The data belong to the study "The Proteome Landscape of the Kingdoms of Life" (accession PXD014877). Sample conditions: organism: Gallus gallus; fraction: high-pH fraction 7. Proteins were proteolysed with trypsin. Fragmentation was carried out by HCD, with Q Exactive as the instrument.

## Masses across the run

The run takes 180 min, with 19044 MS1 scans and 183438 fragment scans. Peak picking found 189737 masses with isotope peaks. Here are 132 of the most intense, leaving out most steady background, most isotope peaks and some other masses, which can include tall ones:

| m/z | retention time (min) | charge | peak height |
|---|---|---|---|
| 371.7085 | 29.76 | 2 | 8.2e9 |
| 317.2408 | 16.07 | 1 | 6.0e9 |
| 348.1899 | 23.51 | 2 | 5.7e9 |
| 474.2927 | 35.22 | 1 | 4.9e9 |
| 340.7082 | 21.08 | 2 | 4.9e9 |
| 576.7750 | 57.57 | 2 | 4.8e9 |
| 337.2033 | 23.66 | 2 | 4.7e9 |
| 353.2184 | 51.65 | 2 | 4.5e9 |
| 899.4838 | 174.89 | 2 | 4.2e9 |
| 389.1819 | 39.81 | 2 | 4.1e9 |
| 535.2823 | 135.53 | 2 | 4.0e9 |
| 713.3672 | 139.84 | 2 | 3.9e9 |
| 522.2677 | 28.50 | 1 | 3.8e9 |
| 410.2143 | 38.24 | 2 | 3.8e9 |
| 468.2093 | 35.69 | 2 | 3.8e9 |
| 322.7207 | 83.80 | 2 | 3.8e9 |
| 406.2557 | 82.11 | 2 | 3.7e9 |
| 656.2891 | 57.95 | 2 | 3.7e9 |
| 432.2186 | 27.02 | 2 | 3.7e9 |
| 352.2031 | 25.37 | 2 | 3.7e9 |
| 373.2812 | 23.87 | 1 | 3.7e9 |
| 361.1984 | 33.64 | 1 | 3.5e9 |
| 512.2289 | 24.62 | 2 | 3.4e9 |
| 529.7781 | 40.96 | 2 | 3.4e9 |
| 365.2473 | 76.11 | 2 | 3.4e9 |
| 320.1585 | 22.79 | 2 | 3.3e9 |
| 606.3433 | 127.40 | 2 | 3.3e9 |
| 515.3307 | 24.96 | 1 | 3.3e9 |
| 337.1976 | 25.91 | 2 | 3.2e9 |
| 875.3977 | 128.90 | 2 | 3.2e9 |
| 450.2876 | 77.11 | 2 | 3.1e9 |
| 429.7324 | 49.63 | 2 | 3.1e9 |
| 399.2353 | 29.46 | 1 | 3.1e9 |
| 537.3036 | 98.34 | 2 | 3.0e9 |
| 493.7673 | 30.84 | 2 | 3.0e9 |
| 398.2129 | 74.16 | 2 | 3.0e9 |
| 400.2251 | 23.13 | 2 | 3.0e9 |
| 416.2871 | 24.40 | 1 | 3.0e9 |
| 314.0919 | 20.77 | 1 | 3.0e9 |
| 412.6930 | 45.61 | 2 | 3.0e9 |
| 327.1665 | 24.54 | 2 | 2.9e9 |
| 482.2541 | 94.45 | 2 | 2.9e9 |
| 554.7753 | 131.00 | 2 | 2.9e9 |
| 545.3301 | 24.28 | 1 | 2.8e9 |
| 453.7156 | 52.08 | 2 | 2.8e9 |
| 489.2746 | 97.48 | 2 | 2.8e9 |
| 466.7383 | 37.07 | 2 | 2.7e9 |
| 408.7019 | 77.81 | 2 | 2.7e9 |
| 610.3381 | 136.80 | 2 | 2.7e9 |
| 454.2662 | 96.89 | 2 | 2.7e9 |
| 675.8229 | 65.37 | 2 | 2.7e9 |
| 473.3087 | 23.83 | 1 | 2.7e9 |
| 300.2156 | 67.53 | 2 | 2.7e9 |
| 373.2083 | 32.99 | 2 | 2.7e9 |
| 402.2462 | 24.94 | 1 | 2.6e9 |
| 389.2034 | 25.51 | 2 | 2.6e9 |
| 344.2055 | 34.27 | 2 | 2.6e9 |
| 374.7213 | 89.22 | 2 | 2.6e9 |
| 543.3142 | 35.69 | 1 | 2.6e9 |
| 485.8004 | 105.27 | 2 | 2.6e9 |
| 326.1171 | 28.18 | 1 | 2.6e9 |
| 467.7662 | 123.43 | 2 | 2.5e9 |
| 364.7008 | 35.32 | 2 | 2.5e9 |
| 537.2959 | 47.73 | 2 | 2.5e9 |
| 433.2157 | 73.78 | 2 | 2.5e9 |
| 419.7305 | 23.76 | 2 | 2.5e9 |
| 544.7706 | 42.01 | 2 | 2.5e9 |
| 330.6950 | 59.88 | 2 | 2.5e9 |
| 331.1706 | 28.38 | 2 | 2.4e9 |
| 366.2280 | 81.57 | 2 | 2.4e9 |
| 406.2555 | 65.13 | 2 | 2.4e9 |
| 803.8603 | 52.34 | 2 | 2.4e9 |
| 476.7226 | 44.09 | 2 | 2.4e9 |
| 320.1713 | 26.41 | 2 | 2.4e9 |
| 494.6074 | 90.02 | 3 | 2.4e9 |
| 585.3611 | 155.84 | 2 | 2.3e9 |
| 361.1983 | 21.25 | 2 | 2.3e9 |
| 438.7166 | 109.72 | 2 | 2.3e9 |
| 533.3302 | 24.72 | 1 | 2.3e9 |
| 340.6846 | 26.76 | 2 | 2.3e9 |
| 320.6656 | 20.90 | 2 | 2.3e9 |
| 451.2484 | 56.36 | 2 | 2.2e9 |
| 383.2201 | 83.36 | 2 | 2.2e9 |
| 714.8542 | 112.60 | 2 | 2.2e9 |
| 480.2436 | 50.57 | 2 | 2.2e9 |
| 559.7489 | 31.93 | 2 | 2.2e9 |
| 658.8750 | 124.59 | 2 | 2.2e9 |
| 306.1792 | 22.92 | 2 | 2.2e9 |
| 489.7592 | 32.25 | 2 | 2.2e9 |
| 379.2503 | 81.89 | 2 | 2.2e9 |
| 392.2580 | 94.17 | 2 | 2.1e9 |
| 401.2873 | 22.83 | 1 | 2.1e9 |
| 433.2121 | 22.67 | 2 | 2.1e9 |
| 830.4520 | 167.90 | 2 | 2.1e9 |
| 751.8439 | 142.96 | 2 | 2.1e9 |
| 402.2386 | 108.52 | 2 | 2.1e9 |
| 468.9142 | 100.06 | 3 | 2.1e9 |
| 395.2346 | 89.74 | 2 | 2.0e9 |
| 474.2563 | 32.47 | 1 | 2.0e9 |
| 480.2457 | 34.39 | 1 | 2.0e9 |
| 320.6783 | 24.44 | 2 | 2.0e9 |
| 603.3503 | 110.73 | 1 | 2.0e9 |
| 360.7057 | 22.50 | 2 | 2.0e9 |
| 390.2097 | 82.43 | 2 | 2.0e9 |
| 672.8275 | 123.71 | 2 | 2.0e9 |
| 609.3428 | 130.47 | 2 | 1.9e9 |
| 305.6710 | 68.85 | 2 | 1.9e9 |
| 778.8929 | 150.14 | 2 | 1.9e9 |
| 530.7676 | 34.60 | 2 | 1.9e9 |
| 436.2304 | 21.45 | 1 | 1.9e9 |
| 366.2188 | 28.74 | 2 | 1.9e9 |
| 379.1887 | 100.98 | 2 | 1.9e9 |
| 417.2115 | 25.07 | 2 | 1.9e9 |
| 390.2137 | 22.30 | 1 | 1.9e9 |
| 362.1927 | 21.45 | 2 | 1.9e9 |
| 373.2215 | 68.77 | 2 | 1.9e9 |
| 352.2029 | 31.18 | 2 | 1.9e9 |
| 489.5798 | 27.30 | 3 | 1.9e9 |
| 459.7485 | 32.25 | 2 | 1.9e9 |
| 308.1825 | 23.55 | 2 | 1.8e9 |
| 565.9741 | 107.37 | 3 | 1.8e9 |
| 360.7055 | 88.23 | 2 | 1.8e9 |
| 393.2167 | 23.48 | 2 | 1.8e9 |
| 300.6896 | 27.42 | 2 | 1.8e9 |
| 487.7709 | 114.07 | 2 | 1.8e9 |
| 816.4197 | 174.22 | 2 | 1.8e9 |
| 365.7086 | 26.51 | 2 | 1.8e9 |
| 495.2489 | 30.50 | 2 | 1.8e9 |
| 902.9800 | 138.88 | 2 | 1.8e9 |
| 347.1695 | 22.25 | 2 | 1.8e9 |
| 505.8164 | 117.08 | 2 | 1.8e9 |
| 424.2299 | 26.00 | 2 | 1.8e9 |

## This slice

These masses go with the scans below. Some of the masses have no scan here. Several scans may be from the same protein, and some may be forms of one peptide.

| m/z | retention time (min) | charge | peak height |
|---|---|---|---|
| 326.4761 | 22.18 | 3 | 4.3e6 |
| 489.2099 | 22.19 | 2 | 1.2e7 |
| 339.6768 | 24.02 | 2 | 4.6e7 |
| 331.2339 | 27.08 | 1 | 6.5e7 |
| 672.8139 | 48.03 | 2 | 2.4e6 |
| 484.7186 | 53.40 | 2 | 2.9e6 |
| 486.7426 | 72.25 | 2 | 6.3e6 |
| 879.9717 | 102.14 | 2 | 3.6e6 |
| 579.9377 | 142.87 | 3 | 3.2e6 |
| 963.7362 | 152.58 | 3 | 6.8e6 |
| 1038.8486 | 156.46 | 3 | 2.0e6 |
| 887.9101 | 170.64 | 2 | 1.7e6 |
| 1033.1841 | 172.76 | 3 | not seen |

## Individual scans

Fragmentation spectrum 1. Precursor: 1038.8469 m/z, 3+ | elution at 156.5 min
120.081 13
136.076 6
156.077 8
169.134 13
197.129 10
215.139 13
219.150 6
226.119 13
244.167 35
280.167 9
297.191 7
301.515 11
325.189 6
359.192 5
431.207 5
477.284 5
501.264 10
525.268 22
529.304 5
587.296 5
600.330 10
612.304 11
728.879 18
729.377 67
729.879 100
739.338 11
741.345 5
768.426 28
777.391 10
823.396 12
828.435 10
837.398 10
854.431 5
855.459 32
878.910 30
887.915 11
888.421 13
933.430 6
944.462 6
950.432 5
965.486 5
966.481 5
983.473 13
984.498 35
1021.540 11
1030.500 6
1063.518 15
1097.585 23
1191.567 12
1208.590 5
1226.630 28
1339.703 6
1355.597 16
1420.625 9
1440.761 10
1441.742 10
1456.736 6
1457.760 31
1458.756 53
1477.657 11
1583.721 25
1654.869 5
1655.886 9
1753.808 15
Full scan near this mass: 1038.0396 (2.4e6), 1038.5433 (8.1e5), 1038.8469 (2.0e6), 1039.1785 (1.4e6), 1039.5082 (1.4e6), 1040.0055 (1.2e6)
ID: FGAYM[Oxidation]QVHIQNDGPVTIELESPAAAVDPK at M+1 [99%]
Assigned peaks:
  120.081 imm F
  136.076 imm Y
  244.167 y2
  359.192 y3
  525.268 internal PAAAVD
  529.304 y5
  600.330 y6
  739.338 b13++
  768.426 y8
  837.398 b15++
  855.459 y9
  878.910 b16-H2O++
  887.915 b16++
  888.421 b16++ isotope
  944.462 b17++
  950.432 b8
  966.481 y10-H2O
  984.498 y10
  1063.518 b9
  1097.585 y11
  1191.567 b10
  1226.630 y12
  1339.703 y13
  1420.625 b12
  1440.761 y14
  1477.657 b13

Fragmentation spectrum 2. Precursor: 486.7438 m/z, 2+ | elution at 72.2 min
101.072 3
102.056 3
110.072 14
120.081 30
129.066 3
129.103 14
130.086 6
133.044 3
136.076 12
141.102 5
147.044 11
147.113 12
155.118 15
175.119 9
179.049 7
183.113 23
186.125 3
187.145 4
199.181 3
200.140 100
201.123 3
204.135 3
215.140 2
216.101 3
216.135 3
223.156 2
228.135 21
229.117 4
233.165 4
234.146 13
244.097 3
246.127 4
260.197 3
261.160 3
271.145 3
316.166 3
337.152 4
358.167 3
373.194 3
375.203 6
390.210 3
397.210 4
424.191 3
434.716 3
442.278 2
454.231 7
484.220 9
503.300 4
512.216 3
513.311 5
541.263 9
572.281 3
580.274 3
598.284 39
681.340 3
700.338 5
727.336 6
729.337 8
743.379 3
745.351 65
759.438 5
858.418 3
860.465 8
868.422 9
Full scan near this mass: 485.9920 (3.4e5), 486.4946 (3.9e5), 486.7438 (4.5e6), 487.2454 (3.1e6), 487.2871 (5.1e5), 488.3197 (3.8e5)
ID: NLFGSGYSK [99%]
Assigned peaks:
  120.081 imm F
  129.103 y1-H2O
  130.086 y1-NH3
  136.076 imm Y
  147.113 y1
  200.140 a2
  216.135 y2-H2O
  228.135 b2
  233.165 internal LF-CO
  234.146 y2
  261.160 internal LF
  375.203 b3
  397.210 y3
  454.231 y4
  541.263 y5
  580.274 y6-H2O
  598.284 y6
  727.336 y7-H2O
  745.351 y7

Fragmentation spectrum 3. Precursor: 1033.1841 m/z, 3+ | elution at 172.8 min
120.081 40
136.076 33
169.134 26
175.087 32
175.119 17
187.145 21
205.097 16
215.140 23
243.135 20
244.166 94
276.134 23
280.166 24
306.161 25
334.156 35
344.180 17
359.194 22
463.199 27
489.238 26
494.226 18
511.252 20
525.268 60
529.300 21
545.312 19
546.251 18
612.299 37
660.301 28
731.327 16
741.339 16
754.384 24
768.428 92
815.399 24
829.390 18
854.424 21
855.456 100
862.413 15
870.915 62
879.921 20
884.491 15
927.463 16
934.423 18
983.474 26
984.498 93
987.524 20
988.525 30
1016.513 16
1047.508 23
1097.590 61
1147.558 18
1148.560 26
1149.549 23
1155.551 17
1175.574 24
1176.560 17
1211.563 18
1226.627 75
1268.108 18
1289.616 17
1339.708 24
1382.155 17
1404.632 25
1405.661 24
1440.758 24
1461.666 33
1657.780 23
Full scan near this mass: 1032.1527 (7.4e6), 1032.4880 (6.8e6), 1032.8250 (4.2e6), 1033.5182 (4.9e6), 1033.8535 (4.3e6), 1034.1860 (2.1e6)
ID: FGAYMQVHIQNDGPVTIELESPAAAVDPK [99%]
Assigned peaks:
  120.081 imm F
  136.076 imm Y
  187.145 internal TI-CO
  205.097 b2
  215.140 internal TI
  243.135 internal IE
  244.166 y2
  276.134 b3
  344.180 internal TIE
  359.194 y3
  525.268 internal PAAAVD
  529.300 y5
  731.327 b13++
  768.428 y8
  829.390 b15++
  855.456 y9
  870.915 b16-H2O++
  879.921 b16++
  927.463 b17-H2O++
  934.423 b8
  984.498 y10
  1047.508 b9
  1097.590 y11
  1175.574 b10
  1226.627 y12
  1289.616 b11
  1339.708 y13
  1404.632 b12
  1440.758 y14
  1461.666 b13
  1657.780 b15

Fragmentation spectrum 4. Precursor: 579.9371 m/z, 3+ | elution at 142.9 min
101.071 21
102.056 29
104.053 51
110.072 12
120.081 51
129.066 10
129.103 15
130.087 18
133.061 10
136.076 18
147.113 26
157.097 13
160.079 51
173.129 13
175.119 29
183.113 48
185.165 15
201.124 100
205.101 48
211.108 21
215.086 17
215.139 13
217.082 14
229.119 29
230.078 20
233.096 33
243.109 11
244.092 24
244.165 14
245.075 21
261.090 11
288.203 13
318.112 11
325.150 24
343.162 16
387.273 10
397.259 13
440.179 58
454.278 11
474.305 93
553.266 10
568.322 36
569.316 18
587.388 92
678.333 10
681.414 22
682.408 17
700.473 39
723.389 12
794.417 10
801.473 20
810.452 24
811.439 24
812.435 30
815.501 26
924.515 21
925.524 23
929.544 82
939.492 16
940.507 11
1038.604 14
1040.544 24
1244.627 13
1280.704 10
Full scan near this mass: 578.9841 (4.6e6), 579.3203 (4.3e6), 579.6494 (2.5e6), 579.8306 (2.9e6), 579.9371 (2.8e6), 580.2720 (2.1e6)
ID: MTMEGFTEEIGNHLK at M+1 [99%]
Assigned peaks:
  102.056 imm E
  104.053 imm M
  110.072 imm H
  120.081 imm F
  129.103 y1-H2O
  130.087 y1-NH3
  147.113 y1
  205.101 a2
  215.086 b2-H2O
  233.096 b2
  318.112 internal MEG
  397.259 y3
  568.322 y5
  678.333 y12-H2O++
  681.414 y6
  810.452 y7
  939.492 y8
  1040.544 y9
  1244.627 y11

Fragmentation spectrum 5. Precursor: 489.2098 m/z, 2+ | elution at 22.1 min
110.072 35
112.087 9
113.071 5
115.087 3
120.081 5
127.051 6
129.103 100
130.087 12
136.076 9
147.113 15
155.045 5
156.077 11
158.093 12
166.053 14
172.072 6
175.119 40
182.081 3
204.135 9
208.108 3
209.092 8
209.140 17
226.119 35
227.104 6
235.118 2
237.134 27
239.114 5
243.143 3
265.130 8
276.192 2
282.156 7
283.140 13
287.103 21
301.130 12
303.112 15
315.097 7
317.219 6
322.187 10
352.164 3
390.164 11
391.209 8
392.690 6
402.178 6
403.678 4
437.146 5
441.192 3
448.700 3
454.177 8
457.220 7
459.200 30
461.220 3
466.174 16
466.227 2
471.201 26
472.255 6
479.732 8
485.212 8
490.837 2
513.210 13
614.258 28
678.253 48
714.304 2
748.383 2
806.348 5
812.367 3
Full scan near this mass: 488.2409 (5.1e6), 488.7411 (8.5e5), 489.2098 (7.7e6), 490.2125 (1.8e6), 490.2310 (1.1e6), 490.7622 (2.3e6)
ID: GNKPDYHM[Oxidation] [99%]
Assigned peaks:
  110.072 imm H
  136.076 imm Y
  155.045 b2-NH3
  166.053 y1
  172.072 b2
  239.114 y2-CH4SO
  282.156 b3-H2O
  283.140 b3-NH3
  303.112 y2
  402.178 y3-CH4SO
  403.678 y6++
  466.174 y3
  513.210 internal PDYH
  614.258 y5-CH4SO
  678.253 y5
  806.348 y6
  812.367 b7

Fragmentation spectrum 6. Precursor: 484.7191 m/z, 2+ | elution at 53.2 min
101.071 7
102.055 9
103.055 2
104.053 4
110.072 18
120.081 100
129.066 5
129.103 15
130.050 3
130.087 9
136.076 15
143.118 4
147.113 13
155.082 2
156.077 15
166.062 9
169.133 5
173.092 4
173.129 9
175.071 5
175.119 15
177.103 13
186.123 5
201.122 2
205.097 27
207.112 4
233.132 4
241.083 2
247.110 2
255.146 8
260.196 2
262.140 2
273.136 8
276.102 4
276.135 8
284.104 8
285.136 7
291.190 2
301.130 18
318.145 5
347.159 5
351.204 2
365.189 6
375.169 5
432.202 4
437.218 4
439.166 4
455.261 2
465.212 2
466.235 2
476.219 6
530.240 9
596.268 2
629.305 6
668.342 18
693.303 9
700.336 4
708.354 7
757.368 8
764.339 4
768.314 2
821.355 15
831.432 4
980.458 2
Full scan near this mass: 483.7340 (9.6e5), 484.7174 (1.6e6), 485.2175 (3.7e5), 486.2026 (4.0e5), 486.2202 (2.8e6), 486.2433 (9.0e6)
ID: FGAYM[Oxidation]QVH [99%]
Assigned peaks:
  101.071 imm Q
  104.053 imm M
  110.072 imm H
  120.081 imm F
  129.066 internal GA
  136.076 imm Y
  156.077 y1
  177.103 a2
  205.097 b2
  255.146 y2
  276.102 internal M[Oxidation]Q
  276.135 b3
  347.159 y5++
  375.169 internal M[Oxidation]QV
  439.166 internal YM[Oxidation]Q
  530.240 y4
  629.305 y5-CH4SO
  693.303 y5
  757.368 y7-CH4SO
  764.339 y6
  821.355 y7

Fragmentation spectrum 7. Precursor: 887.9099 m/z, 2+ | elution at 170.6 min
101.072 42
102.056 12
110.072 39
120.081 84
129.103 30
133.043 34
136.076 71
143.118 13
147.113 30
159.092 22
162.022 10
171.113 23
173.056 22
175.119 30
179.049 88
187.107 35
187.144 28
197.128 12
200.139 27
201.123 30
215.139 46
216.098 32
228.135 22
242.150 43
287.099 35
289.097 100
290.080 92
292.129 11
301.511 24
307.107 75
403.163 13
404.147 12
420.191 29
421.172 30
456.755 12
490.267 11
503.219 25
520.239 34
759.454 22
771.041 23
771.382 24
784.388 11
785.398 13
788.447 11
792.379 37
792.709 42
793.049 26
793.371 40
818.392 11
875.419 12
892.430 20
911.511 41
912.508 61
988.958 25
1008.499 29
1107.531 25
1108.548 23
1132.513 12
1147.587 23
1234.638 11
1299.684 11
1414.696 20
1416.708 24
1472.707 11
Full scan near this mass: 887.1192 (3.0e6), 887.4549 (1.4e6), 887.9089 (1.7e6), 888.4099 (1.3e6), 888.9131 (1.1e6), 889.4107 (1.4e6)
ID: QYEVLC[Carbamidomethyl]VSQFTLQC[Carbamidomethyl] [98%]
Assigned peaks:
  101.072 a1
  102.056 imm E
  120.081 imm F
  133.043 imm C(cam)
  136.076 imm Y
  179.049 y1
  289.097 y2-H2O
  290.080 y2-NH3
  292.129 b2
  307.107 y2
  403.163 b3-H2O
  404.147 b3-NH3
  420.191 y3
  421.172 b3
  490.267 internal QFTL
  503.219 b4-NH3
  520.239 b4
  892.430 b7

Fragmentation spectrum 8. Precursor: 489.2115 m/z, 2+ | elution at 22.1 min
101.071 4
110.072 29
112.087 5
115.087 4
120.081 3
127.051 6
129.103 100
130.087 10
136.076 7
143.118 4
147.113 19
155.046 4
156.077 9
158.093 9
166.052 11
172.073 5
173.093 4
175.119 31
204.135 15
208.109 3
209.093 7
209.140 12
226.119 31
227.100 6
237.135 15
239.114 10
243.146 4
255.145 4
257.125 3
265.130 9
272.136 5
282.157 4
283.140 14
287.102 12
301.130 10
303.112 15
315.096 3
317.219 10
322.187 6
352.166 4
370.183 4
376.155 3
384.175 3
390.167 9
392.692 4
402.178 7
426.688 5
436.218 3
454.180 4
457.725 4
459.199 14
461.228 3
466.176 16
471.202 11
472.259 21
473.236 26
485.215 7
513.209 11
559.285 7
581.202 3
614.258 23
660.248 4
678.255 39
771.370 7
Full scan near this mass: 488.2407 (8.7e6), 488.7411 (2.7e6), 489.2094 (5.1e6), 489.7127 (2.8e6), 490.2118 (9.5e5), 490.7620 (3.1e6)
The same precursor as scan 5 and at about the same time. Shared peaks include scan 5's b2, y1, y2, y3 and y5.
ID: GNKPDYHM[Oxidation] [99%]
Assigned peaks:
  110.072 imm H
  136.076 imm Y
  155.046 b2-NH3
  166.052 y1
  172.073 b2
  239.114 y2-CH4SO
  282.157 b3-H2O
  283.140 b3-NH3
  303.112 y2
  402.178 y3-CH4SO
  466.176 y3
  513.209 internal PDYH
  581.202 y4
  614.258 y5-CH4SO
  660.248 y5-H2O
  678.255 y5

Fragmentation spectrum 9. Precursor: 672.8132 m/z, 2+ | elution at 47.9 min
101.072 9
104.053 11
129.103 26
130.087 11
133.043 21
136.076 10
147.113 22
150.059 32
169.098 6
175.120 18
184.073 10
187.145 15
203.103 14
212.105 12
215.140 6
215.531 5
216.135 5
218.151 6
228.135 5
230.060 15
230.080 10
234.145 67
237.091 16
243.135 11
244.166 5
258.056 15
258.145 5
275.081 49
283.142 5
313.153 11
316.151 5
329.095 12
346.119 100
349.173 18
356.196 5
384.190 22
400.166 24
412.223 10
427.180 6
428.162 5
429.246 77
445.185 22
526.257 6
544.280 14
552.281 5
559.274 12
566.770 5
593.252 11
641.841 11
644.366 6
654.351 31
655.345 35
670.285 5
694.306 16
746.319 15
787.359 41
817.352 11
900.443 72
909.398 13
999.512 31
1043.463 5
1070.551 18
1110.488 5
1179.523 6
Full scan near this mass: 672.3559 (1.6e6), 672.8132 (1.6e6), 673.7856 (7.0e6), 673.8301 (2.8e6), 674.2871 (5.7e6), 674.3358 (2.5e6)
ID: C[Carbamidomethyl]NAVINEDPNAK [99%]
Assigned peaks:
  129.103 y1-H2O
  130.087 y1-NH3
  133.043 a1
  147.113 y1
  212.105 internal PN
  218.151 y2
  228.135 internal IN
  258.056 b2-NH3
  275.081 b2
  283.142 internal PNA
  329.095 b3-NH3
  346.119 b3
  412.223 y4-NH3
  427.180 b4-H2O
  428.162 b4-NH3
  429.246 y4
  445.185 b4
  787.359 y7
  900.443 y8
  999.512 y9
  1070.551 y10

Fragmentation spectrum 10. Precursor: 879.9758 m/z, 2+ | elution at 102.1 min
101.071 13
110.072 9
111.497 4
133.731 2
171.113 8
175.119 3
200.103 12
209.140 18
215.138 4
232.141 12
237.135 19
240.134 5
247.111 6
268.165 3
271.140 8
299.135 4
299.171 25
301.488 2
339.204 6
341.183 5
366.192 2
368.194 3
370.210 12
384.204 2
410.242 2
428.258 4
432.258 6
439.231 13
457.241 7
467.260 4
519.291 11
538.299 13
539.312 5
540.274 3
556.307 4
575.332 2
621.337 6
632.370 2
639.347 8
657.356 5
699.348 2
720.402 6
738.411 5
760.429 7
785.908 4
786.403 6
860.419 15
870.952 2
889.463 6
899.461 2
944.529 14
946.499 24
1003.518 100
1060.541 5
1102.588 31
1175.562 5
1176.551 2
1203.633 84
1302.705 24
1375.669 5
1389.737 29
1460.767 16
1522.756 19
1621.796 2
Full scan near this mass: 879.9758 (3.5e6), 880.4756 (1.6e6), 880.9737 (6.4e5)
ID: VAQASVTVGGEQISSIGR [90%]
Assigned peaks:
  101.071 imm Q
  171.113 b2
  175.119 y1
  200.103 internal AQ
  232.141 y2
  271.140 internal AQA
  299.171 b3
  370.210 b4
  432.258 y4
  439.231 b5-H2O
  457.241 b5
  519.291 y5
  538.299 b6-H2O
  556.307 b6
  632.370 y6
  639.347 b7-H2O
  657.356 b7
  738.411 b8-H2O
  760.429 y7
  785.908 y16-H2O++
  786.403 y16-NH3++
  889.463 y8
  946.499 y9
  1003.518 y10
  1102.588 y11
  1203.633 y12
  1302.705 y13
  1389.737 y14
  1460.767 y15
Looks chimeric with: HVFSLDSLPANSQTSR [z=2] - b2 237.135, b3 384.204, b6 699.348, y8 860.419, b8 899.461, y10 1060.541, y11 1175.562, y14 1522.756

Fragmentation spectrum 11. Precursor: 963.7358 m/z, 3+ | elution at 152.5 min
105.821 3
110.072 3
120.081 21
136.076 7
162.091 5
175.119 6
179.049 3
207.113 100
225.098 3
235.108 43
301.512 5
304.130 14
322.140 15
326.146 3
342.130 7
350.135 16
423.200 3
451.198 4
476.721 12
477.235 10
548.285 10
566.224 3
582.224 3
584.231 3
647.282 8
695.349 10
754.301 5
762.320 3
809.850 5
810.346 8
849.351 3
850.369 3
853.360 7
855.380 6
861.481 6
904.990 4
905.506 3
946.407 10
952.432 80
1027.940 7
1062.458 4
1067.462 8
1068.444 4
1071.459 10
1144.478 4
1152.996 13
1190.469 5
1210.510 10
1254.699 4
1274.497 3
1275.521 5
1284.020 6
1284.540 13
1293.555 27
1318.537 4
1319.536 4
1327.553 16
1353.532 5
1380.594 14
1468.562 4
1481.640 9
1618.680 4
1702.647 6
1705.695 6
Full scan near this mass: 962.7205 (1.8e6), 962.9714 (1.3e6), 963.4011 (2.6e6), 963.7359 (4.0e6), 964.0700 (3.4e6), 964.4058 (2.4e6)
ID: SFSFDYSYWSHTSPEDPC[Carbamidomethyl]FASQSR at M+1 [99%]
Assigned peaks:
  110.072 imm H
  120.081 imm F
  136.076 imm Y
  175.119 y1
  207.113 a2
  225.098 internal SH
  235.108 b2
  304.130 b3-H2O
  322.140 b3
  326.146 internal SHT
  342.130 internal PED
  350.135 internal SFD
  423.200 internal HTSP
  451.198 b4-H2O
  476.721 y8++
  477.235 y4
  548.285 y5
  566.224 b5-H2O
  584.231 b5
  647.282 y11++
  695.349 y6
  809.850 y14++
  810.346 y14++ isotope
  853.360 y15++
  855.380 y7
  946.407 y16++
  952.432 y8
  1027.940 y17++
  1062.458 y18-H2O++
  1067.462 y9
  1071.459 y18++
  1144.478 y19-NH3++
  1152.996 y19++
  1210.510 y20++
  1284.020 y21++
  1293.555 y11
  1318.537 y22-H2O++
  1327.553 y22++
  1380.594 y12
  1481.640 y13
  1618.680 y14

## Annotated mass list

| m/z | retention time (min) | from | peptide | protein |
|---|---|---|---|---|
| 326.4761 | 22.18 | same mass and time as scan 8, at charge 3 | GNKPDYHM[Oxidation] | DTD1 |
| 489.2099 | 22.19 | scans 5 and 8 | GNKPDYHM[Oxidation] | DTD1 |
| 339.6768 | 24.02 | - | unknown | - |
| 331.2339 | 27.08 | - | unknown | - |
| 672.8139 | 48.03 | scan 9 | C[Carbamidomethyl]NAVINEDPNAK | KIF1B |
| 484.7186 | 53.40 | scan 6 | FGAYM[Oxidation]QVH | DTD1 (or a close relative) |
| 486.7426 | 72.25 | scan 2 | NLFGSGYSK | KIF1B |
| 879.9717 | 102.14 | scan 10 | VAQASVTVGGEQISSIGR | DTD1 |
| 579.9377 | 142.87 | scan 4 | MTMEGFTEEIGNHLK at M+1 | KIF1B |
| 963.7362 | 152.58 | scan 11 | SFSFDYSYWSHTSPEDPC[Carbamidomethyl]FASQSR at M+1 | KIF1B |
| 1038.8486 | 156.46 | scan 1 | FGAYM[Oxidation]QVHIQNDGPVTIELESPAAAVDPK at M+1 | DTD1 |
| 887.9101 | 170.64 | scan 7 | QYEVLC[Carbamidomethyl]VSQFTLQC[Carbamidomethyl] | DTD1 |
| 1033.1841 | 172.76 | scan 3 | FGAYMQVHIQNDGPVTIELESPAAAVDPK | DTD1 |

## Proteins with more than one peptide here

- Scans 1, 3, 5, 6, 7, 8 and 10: 5 peptides of D-aminoacyl-tRNA deacylase (DTD1, A0A8V0Z6M4). These scans cover residues 8-25, 71-84, 88-95 and 127-155 of its 229 residues. 1 of the peptides could also come from a close relative.
- Scans 2, 4, 9 and 11: 4 peptides of plus-end-directed kinesin ATPase (KIF1B, A0A3Q2UDS2). These scans cover residues 49-72, 356-367, 1098-1112 and 1423-1431 of its 1816 residues.